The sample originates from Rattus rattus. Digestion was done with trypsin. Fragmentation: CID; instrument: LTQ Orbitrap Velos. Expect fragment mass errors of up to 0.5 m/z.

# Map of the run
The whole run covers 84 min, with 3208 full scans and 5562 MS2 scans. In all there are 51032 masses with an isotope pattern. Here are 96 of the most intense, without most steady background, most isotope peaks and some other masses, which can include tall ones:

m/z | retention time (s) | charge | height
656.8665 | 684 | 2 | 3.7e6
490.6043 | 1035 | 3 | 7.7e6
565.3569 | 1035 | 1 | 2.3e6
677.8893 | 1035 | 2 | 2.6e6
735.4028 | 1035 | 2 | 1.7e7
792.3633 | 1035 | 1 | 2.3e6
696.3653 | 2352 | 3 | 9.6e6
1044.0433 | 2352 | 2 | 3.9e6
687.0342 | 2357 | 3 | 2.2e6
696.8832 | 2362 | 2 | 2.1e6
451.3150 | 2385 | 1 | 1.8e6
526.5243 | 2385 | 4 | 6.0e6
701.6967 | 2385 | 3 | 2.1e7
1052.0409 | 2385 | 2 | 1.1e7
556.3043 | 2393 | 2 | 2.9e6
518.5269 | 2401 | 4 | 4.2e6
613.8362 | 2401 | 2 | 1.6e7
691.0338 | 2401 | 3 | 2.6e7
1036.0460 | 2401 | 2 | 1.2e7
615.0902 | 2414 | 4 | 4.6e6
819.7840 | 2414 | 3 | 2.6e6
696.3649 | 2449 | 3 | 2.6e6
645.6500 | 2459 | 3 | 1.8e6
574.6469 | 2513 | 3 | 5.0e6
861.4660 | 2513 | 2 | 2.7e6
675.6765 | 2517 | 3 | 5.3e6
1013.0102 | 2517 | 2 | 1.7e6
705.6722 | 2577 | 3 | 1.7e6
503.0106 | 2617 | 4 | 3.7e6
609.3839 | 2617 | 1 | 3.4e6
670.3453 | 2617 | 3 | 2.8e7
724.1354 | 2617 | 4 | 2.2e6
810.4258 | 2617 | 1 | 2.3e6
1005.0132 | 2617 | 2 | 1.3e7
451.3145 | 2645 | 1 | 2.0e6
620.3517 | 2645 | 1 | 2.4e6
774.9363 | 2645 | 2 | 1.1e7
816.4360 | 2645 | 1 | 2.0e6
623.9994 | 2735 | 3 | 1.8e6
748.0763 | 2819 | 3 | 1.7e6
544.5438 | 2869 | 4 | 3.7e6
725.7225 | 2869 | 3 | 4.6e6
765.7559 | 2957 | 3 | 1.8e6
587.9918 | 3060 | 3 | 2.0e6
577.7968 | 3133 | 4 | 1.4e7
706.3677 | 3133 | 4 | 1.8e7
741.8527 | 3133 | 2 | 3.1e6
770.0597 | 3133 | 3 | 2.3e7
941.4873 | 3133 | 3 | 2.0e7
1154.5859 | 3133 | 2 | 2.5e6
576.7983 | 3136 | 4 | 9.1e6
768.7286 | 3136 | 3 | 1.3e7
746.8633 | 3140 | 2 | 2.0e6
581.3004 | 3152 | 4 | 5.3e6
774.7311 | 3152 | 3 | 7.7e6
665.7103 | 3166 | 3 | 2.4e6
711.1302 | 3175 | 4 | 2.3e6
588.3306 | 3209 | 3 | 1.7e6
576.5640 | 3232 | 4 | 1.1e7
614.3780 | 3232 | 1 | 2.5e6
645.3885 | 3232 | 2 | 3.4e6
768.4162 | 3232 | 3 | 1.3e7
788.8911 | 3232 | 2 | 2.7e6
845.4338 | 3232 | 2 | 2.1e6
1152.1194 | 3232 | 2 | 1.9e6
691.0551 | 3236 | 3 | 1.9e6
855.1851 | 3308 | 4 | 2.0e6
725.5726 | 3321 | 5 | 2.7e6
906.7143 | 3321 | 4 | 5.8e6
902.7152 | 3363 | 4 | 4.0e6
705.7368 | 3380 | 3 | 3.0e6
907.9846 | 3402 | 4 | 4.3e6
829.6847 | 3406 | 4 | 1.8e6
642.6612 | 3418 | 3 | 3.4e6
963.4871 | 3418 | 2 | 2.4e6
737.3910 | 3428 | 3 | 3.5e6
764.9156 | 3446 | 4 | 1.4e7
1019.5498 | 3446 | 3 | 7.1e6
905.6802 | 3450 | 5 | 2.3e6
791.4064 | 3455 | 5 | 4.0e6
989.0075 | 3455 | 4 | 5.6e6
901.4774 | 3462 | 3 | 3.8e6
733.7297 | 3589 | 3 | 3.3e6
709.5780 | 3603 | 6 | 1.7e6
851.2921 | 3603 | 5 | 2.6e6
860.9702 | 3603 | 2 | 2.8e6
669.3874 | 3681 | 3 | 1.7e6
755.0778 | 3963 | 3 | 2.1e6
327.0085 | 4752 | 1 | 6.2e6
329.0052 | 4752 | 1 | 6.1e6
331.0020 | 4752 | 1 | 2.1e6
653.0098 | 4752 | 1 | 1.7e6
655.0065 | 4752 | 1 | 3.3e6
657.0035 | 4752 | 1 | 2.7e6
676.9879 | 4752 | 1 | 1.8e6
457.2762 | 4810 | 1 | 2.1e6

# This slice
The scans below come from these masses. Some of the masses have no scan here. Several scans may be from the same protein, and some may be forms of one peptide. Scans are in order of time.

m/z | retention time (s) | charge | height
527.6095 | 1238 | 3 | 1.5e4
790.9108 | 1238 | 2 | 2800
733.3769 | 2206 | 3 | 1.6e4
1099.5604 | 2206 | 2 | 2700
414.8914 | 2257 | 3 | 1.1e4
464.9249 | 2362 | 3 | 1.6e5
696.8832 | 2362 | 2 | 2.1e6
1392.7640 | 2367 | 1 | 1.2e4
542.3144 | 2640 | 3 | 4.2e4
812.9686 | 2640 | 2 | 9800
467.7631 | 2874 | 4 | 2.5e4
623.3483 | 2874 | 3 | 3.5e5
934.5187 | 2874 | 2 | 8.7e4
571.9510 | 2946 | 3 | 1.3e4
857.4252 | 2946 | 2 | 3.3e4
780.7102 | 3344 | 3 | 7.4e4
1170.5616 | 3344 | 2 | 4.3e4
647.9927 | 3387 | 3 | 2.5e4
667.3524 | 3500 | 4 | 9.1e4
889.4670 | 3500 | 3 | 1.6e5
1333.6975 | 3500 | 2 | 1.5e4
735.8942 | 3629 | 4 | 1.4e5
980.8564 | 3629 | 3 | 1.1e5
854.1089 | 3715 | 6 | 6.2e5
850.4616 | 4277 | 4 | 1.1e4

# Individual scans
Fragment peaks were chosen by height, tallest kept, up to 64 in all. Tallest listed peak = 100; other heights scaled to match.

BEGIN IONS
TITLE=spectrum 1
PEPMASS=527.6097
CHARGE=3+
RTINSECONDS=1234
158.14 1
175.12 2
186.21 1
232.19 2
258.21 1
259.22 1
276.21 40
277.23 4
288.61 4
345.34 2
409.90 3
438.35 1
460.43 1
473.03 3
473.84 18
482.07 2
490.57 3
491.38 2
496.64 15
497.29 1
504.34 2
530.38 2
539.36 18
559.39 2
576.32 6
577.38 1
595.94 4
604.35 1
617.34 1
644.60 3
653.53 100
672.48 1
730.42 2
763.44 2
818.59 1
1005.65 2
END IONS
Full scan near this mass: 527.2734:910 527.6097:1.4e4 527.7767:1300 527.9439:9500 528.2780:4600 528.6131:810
Candidate sequences:
#1 [+304.2054]-RDLEGSDIDTR (confidence 99%)
Assignments: 276.21 -> y2, 288.61 -> b2 2+, 409.90 -> b4 2+, 473.03 -> b6-H2O 2+, 482.07 -> b6 2+, 504.34 -> y4, 539.36 -> b7 2+, 576.32 -> b2, 577.38 -> b2 isotope, 595.94 -> b8 2+, 644.60 -> b9-H2O 2+, 653.53 -> b9 2+, 763.44 -> y7

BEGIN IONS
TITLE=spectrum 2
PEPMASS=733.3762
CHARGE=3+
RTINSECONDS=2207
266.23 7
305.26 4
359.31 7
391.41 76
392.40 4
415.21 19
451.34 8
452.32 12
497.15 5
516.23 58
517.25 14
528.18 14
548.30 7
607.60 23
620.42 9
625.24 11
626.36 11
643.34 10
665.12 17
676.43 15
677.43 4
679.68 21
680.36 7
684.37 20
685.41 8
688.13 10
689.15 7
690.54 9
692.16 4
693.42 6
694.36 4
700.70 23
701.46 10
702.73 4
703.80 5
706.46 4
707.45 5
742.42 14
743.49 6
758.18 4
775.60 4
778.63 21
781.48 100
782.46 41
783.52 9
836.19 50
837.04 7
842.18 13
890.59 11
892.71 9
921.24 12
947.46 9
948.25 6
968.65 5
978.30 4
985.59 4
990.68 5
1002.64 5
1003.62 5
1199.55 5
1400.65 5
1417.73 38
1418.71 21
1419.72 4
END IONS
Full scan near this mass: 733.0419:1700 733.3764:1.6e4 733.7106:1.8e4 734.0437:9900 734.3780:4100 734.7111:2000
Candidate sequences:
#1 [+42.0106]-SNNGLDVQDK[+304.2054]PPAPPM[+15.9949]R (confidence 99%)
Assignments: 305.26 -> y2-NH3, 391.41 -> y7 2+, 415.21 -> b4, 516.23 -> y4, 517.25 -> y4 isotope, 528.18 -> b5, 607.60 -> y8 2+, 625.24 -> b6-H2O, 643.34 -> b6, 665.12 -> y9 2+, 684.37 -> y6, 685.41 -> y6 isotope, 690.54 -> y16 3+, 742.42 -> b7, 743.49 -> b7 isotope, 758.18 -> b11 2+, 778.63 -> y11 2+, 781.48 -> y7, 782.46 -> y7 isotope, 836.19 -> y12 2+, 842.18 -> b13 2+, 890.59 -> b14 2+, 892.71 -> y13 2+, 921.24 -> y14 2+, 978.30 -> y15 2+, 985.59 -> b9, 1417.73 -> b10, 1418.71 -> b10 isotope

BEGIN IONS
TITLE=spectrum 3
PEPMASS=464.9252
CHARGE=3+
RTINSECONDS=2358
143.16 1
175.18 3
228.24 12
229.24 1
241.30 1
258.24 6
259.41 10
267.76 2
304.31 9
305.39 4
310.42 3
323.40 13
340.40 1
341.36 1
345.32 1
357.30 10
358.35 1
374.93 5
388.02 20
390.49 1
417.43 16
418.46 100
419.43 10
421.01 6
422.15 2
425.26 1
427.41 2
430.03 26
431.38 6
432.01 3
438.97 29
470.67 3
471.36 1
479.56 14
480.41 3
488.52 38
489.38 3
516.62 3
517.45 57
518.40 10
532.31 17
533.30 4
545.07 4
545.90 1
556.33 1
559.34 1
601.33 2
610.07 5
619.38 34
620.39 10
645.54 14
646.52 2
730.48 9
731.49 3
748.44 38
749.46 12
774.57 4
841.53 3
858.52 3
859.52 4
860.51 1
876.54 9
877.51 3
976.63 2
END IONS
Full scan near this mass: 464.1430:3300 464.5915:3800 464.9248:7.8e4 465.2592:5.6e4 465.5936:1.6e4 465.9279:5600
Candidate sequences:
#1 [+304.2054]-IVQESDLER (confidence 99%)
Assignments: 175.18 -> y1, 259.41 -> b2 2+, 304.31 -> y2, 310.42 -> y5 2+, 323.40 -> b3 2+, 374.93 -> y6 2+, 388.02 -> b4 2+, 417.43 -> y3, 418.46 -> b1, 419.43 -> b1 isotope, 430.03 -> y7-H2O 2+, 431.38 -> b5 2+, 438.97 -> y7 2+, 479.56 -> y8-H2O 2+, 488.52 -> y8 2+, 517.45 -> b2, 518.40 -> b2 isotope, 532.31 -> y4, 533.30 -> y4 isotope, 610.07 -> b8 2+, 619.38 -> y5, 620.39 -> y5 isotope, 645.54 -> b3, 646.52 -> b3 isotope, 730.48 -> y6-H2O, 731.49 -> y6-H2O isotope, 748.44 -> y6, 749.46 -> y6 isotope, 774.57 -> b4, 858.52 -> y7-H2O, 859.52 -> y7-NH3, 860.51 -> y7-NH3 isotope, 876.54 -> y7, 877.51 -> y7 isotope, 976.63 -> b6

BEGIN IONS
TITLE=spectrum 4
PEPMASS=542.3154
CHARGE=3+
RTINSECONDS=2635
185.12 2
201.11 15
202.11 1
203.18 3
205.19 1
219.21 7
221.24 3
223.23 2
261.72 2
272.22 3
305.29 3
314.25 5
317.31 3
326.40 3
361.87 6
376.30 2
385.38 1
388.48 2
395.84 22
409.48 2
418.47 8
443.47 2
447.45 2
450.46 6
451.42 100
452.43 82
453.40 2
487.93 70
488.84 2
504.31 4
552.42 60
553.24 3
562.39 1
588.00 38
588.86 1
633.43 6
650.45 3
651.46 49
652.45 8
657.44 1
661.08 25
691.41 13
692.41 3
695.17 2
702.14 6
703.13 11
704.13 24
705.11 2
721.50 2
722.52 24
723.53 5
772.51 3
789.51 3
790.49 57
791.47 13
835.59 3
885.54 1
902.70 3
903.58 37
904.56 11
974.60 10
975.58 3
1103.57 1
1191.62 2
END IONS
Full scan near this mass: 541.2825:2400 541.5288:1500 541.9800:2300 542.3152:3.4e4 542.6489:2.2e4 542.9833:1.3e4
Candidate sequences:
#1 [+304.2054]-AADEVLAEAK[+304.2054] (confidence 99%)
Assignments: 326.40 -> y3 2+, 361.87 -> y4 2+, 376.30 -> b1, 395.84 -> b5 2+, 418.47 -> y5 2+, 451.42 -> y1, 487.93 -> b7 2+, 504.31 -> y2-H2O, 552.42 -> b8 2+, 562.39 -> b3, 588.00 -> b9 2+, 633.43 -> y3-H2O, 651.46 -> y3, 652.45 -> y3 isotope, 691.41 -> b4, 692.41 -> b4 isotope, 722.52 -> y4, 723.53 -> y4 isotope, 772.51 -> b5-H2O, 790.49 -> b5, 791.47 -> b5 isotope, 835.59 -> y5, 903.58 -> b6, 904.56 -> b6 isotope, 974.60 -> b7, 975.58 -> b7 isotope

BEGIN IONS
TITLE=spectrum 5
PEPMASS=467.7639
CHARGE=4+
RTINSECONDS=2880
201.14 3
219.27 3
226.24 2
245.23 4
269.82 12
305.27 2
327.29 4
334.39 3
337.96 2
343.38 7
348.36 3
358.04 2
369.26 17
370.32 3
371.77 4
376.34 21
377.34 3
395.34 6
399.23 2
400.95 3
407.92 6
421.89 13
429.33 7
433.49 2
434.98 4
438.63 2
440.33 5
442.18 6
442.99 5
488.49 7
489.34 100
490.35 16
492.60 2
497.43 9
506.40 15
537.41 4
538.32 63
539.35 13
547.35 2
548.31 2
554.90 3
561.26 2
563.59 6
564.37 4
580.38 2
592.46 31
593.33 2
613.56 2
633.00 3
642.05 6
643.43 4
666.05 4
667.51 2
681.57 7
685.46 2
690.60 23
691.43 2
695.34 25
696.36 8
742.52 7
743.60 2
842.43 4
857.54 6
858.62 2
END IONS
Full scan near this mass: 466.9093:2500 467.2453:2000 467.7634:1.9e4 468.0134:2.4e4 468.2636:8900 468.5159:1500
Candidate sequences:
#1 [+304.2054]-ALPGVDPNDFSK[+304.2054] (confidence 99%)
Assignments: 269.82 -> y2 2+, 348.36 -> a1, 376.34 -> b1, 377.34 -> b1 isotope, 429.33 -> b6 2+, 489.34 -> b2, 490.35 -> b2 isotope, 497.43 -> y6-H2O 2+, 506.40 -> y6 2+, 538.32 -> y2, 539.35 -> y2 isotope, 592.46 -> b9 2+, 642.05 -> y9 2+, 643.43 -> b4, 685.46 -> y3, 690.60 -> y10 2+, 742.52 -> b5, 743.60 -> b5 isotope, 857.54 -> b6, 858.62 -> b6 isotope

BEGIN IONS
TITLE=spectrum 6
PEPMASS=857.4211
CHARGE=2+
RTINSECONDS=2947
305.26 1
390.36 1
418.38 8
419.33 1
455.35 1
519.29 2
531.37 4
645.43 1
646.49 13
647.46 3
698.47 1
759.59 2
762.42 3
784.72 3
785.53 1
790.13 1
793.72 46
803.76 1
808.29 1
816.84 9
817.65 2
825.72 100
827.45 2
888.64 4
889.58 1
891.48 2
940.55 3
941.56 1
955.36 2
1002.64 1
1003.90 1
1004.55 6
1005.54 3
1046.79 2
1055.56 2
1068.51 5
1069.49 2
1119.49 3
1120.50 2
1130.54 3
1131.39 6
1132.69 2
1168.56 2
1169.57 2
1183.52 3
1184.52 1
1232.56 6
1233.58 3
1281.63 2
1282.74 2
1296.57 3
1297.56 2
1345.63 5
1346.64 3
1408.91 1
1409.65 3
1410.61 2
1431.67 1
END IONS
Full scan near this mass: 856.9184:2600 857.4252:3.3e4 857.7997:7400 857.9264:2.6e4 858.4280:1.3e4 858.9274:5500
Candidate sequences:
#1 [+304.2054]-LLDLENENM[+15.9949]M[+15.9949]R (confidence 90%)
Assignments: 418.38 -> b1, 419.33 -> b1 isotope, 531.37 -> b2, 646.49 -> b3, 647.46 -> b3 isotope, 759.59 -> b4, 888.64 -> b5, 889.58 -> b5 isotope, 1002.64 -> b6, 1068.51 -> y8, 1069.49 -> y8 isotope, 1183.52 -> y9, 1184.52 -> y9 isotope, 1296.57 -> y10, 1297.56 -> y10 isotope

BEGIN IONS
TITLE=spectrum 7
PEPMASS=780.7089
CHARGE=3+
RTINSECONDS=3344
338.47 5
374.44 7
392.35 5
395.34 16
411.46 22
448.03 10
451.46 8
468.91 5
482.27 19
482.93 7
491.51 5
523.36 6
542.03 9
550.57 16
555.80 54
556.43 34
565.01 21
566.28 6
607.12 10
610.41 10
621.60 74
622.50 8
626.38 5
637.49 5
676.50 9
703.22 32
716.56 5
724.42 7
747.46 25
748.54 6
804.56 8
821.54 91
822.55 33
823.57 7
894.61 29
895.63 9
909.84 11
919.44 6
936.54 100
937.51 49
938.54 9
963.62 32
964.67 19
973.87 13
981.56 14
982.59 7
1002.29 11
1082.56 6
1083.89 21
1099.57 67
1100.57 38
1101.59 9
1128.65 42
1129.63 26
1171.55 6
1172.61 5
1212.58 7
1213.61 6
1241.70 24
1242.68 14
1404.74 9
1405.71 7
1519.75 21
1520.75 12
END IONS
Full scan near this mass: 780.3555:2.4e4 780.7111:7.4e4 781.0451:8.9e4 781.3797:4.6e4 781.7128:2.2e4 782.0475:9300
Candidate sequences:
#1 [+304.2054]-ENQAFSFLYDPNSQGYR (confidence 99%)
Assignments: 395.34 -> y3, 411.46 -> y7 2+, 448.03 -> b5 2+, 468.91 -> y8 2+, 523.36 -> y4, 550.57 -> y9 2+, 565.01 -> b7 2+, 607.12 -> y10 2+, 610.41 -> y5, 621.60 -> b8 2+, 676.50 -> b3, 703.22 -> b9 2+, 724.42 -> y6, 747.46 -> b4, 748.54 -> b4 isotope, 821.54 -> y7, 822.55 -> y7 isotope, 894.61 -> b5, 895.63 -> b5 isotope, 909.84 -> b13 2+, 919.44 -> y8-NH3, 936.54 -> y8, 937.51 -> y8 isotope, 963.62 -> b6-H2O, 964.67 -> b6-H2O isotope, 973.87 -> b14 2+, 981.56 -> b6, 982.59 -> b6 isotope, 1002.29 -> b15 2+, 1082.56 -> y9-NH3, 1083.89 -> b16 2+, 1099.57 -> y9, 1100.57 -> y9 isotope, 1128.65 -> b7, 1129.63 -> b7 isotope, 1212.58 -> y10, 1213.61 -> y10 isotope, 1241.70 -> b8, 1242.68 -> b8 isotope, 1404.74 -> b9, 1405.71 -> b9 isotope, 1519.75 -> b10, 1520.75 -> b10 isotope

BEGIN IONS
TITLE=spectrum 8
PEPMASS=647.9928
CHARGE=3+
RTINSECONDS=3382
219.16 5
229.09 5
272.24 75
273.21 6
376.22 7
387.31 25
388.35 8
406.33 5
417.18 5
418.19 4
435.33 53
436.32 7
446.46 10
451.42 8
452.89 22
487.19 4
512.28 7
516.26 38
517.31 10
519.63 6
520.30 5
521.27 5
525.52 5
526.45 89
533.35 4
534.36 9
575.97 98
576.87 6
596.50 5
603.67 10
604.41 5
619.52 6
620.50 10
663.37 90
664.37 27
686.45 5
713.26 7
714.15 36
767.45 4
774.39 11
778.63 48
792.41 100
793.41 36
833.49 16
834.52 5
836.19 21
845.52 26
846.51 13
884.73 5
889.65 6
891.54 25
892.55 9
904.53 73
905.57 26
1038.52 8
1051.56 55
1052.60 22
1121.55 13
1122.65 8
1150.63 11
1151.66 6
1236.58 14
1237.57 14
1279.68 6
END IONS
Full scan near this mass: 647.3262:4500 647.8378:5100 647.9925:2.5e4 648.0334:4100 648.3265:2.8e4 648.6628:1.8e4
Candidate sequences:
#1 [+304.2054]-NPP[+15.9949]GFAFVEFEDPR (confidence 50%)
#2 [+304.2054]-NP[+15.9949]PGFAFVEFEDPR (confidence 5%)
#3 something unlisted (confidence 45%)
Assignments for the leading candidate: 272.24 -> y2, 387.31 -> y3, 388.35 -> y3 isotope, 446.46 -> y7 2+, 452.89 -> b6 2+, 516.26 -> y4, 517.31 -> y4 isotope, 526.45 -> b7 2+, 575.97 -> b8 2+, 663.37 -> y5, 664.37 -> y5 isotope, 686.45 -> b4, 714.15 -> b10 2+ or y12 2+, 774.39 -> y6-H2O, 778.63 -> b11 2+, 792.41 -> y6, 793.41 -> y6 isotope, 833.49 -> b5, 834.52 -> b5 isotope, 836.19 -> b12 2+, 884.73 -> b13 2+, 891.54 -> y7, 892.55 -> y7 isotope, 904.53 -> b6, 905.57 -> b6 isotope, 1038.52 -> y8, 1051.56 -> b7, 1052.60 -> b7 isotope, 1150.63 -> b8, 1151.66 -> b8 isotope, 1279.68 -> b9

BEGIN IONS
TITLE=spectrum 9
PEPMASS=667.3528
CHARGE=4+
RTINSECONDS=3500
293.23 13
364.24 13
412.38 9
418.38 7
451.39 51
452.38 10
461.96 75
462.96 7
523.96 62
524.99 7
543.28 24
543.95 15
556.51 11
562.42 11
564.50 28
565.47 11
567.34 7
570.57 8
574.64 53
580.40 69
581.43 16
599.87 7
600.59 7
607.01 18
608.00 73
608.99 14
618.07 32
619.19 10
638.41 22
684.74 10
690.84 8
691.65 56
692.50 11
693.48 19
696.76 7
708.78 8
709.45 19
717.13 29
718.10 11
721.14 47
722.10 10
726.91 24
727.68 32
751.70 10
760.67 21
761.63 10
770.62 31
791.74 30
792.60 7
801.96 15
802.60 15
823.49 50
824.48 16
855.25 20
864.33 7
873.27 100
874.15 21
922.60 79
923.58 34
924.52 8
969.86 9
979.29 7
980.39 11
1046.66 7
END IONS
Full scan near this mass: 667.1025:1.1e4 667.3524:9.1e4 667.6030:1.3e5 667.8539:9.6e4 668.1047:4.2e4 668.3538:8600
Candidate sequences:
#1 [+304.2054]-DFAANVYEAFSTPQQLEK[+304.2054] (confidence 99%)
Assignments: 451.39 -> y1, 452.38 -> y1 isotope, 523.96 -> y6 2+, 562.42 -> y2-H2O, 567.34 -> b2, 574.64 -> y7 2+, 580.40 -> y2, 581.43 -> y2 isotope, 618.07 -> y8 2+, 638.41 -> b3, 691.65 -> y9 2+, 693.48 -> y3, 709.45 -> b4, 717.13 -> b10 2+, 726.91 -> y10 2+, 760.67 -> b11 2+, 791.74 -> y11 2+, 801.96 -> b12-H2O 2+, 823.49 -> b5, 824.48 -> b5 isotope, 873.27 -> y12 2+, 922.60 -> b6 or y13 2+, 1046.66 -> y6

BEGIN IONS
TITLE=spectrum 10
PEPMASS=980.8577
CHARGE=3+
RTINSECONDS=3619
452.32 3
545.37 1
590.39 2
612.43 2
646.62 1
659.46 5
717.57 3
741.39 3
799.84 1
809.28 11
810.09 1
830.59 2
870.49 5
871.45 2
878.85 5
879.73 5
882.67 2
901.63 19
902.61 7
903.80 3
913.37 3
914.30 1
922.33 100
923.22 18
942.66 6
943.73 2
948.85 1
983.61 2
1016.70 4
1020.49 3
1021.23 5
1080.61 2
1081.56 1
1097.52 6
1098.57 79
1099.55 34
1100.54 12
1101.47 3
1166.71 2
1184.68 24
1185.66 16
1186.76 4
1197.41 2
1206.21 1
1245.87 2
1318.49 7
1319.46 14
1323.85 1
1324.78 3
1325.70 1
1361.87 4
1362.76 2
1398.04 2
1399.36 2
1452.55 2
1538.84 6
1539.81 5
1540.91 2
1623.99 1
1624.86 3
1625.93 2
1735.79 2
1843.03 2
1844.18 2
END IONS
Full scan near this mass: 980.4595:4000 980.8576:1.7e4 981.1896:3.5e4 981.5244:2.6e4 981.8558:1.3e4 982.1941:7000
Candidate sequences:
#1 [+304.2054]-FC[+57.0215]EELDPEK[+304.2054]PADALATSLGLR (confidence 99%)
Assignments: 452.32 -> b1, 545.37 -> y5, 612.43 -> b2, 717.57 -> y7, 741.39 -> b3, 809.28 -> y13 2+, 830.59 -> y8, 870.49 -> b4, 871.45 -> b4 isotope, 901.63 -> y9, 902.61 -> y9 isotope, 922.33 -> y15 2+, 1016.70 -> y10, 1020.49 -> b12 2+, 1080.61 -> b6-H2O, 1081.56 -> b6-H2O isotope, 1098.57 -> b6, 1099.55 -> b6 isotope, 1166.71 -> y12-H2O, 1184.68 -> y12, 1185.66 -> y12 isotope, 1324.78 -> b8, 1325.70 -> b8 isotope

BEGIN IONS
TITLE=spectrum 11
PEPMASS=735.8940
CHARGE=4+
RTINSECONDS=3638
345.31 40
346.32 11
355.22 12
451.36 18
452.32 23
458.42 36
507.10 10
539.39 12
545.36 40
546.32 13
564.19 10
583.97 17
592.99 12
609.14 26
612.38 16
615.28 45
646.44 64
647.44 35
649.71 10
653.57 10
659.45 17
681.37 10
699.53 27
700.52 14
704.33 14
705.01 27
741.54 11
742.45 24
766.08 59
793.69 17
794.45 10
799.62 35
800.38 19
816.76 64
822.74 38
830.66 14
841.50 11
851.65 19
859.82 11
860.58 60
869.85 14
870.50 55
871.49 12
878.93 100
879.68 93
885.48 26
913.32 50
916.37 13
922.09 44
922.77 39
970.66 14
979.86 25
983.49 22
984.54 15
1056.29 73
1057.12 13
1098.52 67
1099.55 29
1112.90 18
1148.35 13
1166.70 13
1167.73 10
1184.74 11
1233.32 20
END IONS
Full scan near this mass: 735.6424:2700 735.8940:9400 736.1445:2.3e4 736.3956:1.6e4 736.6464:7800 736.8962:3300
The same neutral mass as scan 10, at another charge and at about the same time. The peaks in common include scan 10's b2, b3, b4, b6, y5, y8, y12 and y15 2+.
Candidate sequences:
#1 [+304.2054]-FC[+57.0215]EELDPEK[+304.2054]PADALATSLGLR (confidence 99%)
Assignments: 345.31 -> y3, 451.36 -> y9 2+, 452.32 -> b1, 458.42 -> y4, 545.36 -> y5, 546.32 -> y5 isotope, 592.99 -> y12 2+, 612.38 -> b2, 615.28 -> y15 3+, 646.44 -> y6, 647.44 -> y6 isotope, 741.54 -> b3, 830.66 -> y8, 870.50 -> b4, 871.49 -> b4 isotope, 878.93 -> b9 2+, 922.09 -> y15 2+, 979.86 -> y16 2+, 983.49 -> b5, 984.54 -> b5 isotope, 1056.29 -> b13 2+, 1098.52 -> b6, 1099.55 -> b6 isotope, 1112.90 -> b14 2+, 1148.35 -> b15 2+, 1166.70 -> y12-H2O, 1167.73 -> y12-H2O isotope, 1184.74 -> y12, 1233.32 -> b17-H2O 2+

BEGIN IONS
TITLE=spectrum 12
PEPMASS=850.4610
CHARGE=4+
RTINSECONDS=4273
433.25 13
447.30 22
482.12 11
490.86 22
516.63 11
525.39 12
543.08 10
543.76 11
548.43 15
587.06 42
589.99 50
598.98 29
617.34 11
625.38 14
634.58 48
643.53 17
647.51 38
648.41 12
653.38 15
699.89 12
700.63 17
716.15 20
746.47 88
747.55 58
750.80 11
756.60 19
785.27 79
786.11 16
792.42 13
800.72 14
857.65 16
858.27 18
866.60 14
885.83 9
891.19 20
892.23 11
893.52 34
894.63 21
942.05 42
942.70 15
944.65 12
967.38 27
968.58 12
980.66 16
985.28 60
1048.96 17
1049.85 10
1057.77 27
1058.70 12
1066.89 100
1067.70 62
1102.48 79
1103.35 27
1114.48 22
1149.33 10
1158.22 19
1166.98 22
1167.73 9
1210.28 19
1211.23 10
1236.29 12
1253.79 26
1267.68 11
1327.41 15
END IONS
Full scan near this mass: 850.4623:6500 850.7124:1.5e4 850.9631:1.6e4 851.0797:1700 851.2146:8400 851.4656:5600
Candidate sequences:
#1 [+304.2054]-QDVVFSSEAYSTLVGLLLSK[+304.2054]DDFTR (confidence 99%)
Assignments: 433.25 -> b1, 548.43 -> b2, 587.06 -> y7 2+, 634.58 -> b9 2+, 643.53 -> y8 2+, 647.51 -> b3, 648.41 -> b3 isotope, 653.38 -> y5, 746.47 -> b4, 756.60 -> y10 2+, 785.27 -> y11 2+, 857.65 -> b13-H2O 2+, 866.60 -> b13 2+, 891.19 -> y13 2+, 893.52 -> b5, 894.63 -> b5 isotope, 944.65 -> b15 2+, 980.66 -> b6, 985.28 -> y15 2+, 1057.77 -> b17 2+ or y16-H2O 2+, 1066.89 -> y16 2+, 1102.48 -> y17 2+, 1114.48 -> b18 2+, 1166.98 -> y18 2+, 1210.28 -> y19 2+, 1253.79 -> y20 2+, 1267.68 -> b9, 1327.41 -> y21 2+

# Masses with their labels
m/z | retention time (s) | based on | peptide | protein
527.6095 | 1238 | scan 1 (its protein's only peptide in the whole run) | [+304.2054]-RDLEGSDIDTR | Cse1l (rests on one peptide)
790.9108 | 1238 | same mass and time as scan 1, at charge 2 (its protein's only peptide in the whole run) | [+304.2054]-RDLEGSDIDTR | Cse1l (rests on one peptide)
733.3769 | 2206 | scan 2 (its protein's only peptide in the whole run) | [+42.0106]-SNNGLDVQDK[+304.2054]PPAPPM[+15.9949]R | Pak1 (rests on one peptide)
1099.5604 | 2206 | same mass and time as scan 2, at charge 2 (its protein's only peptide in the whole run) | [+42.0106]-SNNGLDVQDK[+304.2054]PPAPPM[+15.9949]R | Pak1 (rests on one peptide)
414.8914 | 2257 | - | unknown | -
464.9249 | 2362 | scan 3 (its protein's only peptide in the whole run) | [+304.2054]-IVQESDLER | Alg2 (rests on one peptide)
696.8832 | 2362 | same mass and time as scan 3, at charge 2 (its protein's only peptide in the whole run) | [+304.2054]-IVQESDLER | Alg2 (rests on one peptide)
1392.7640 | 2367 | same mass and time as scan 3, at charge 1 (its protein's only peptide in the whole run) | [+304.2054]-IVQESDLER | Alg2 (rests on one peptide)
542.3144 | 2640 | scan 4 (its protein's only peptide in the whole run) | [+304.2054]-AADEVLAEAK[+304.2054] | Cdc73 (rests on one peptide)
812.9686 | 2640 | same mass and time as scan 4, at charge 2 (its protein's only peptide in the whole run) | [+304.2054]-AADEVLAEAK[+304.2054] | Cdc73 (rests on one peptide)
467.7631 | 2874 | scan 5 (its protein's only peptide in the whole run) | [+304.2054]-ALPGVDPNDFSK[+304.2054] | Psme4 (rests on one peptide)
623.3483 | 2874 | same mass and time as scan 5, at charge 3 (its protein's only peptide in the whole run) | [+304.2054]-ALPGVDPNDFSK[+304.2054] | Psme4 (rests on one peptide)
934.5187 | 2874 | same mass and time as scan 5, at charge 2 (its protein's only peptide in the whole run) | [+304.2054]-ALPGVDPNDFSK[+304.2054] | Psme4 (rests on one peptide)
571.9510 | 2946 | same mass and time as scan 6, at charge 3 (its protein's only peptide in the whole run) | [+304.2054]-LLDLENENM[+15.9949]M[+15.9949]R | Fmnl3 (rests on one peptide)
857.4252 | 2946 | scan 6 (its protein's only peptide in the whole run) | [+304.2054]-LLDLENENM[+15.9949]M[+15.9949]R | Fmnl3 (rests on one peptide)
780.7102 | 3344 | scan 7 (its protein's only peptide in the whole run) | [+304.2054]-ENQAFSFLYDPNSQGYR | Sugp1 (rests on one peptide)
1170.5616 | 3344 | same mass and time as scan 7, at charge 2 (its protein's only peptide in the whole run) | [+304.2054]-ENQAFSFLYDPNSQGYR | Sugp1 (rests on one peptide)
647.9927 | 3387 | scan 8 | [+304.2054]-NPP[+15.9949]GFAFVEFEDPR (uncertain) | Srsf3, if the peptide is right
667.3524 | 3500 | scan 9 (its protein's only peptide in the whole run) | [+304.2054]-DFAANVYEAFSTPQQLEK[+304.2054] | Pex3 (rests on one peptide)
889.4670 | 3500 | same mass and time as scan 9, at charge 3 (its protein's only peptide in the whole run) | [+304.2054]-DFAANVYEAFSTPQQLEK[+304.2054] | Pex3 (rests on one peptide)
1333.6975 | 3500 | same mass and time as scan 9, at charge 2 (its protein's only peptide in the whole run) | [+304.2054]-DFAANVYEAFSTPQQLEK[+304.2054] | Pex3 (rests on one peptide)
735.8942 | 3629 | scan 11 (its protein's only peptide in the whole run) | [+304.2054]-FC[+57.0215]EELDPEK[+304.2054]PADALATSLGLR | Hpf1 (rests on one peptide)
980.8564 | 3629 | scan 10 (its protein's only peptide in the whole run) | [+304.2054]-FC[+57.0215]EELDPEK[+304.2054]PADALATSLGLR | Hpf1 (rests on one peptide)
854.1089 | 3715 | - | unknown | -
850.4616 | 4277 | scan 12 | [+304.2054]-QDVVFSSEAYSTLVGLLLSK[+304.2054]DDFTR | Lrpprc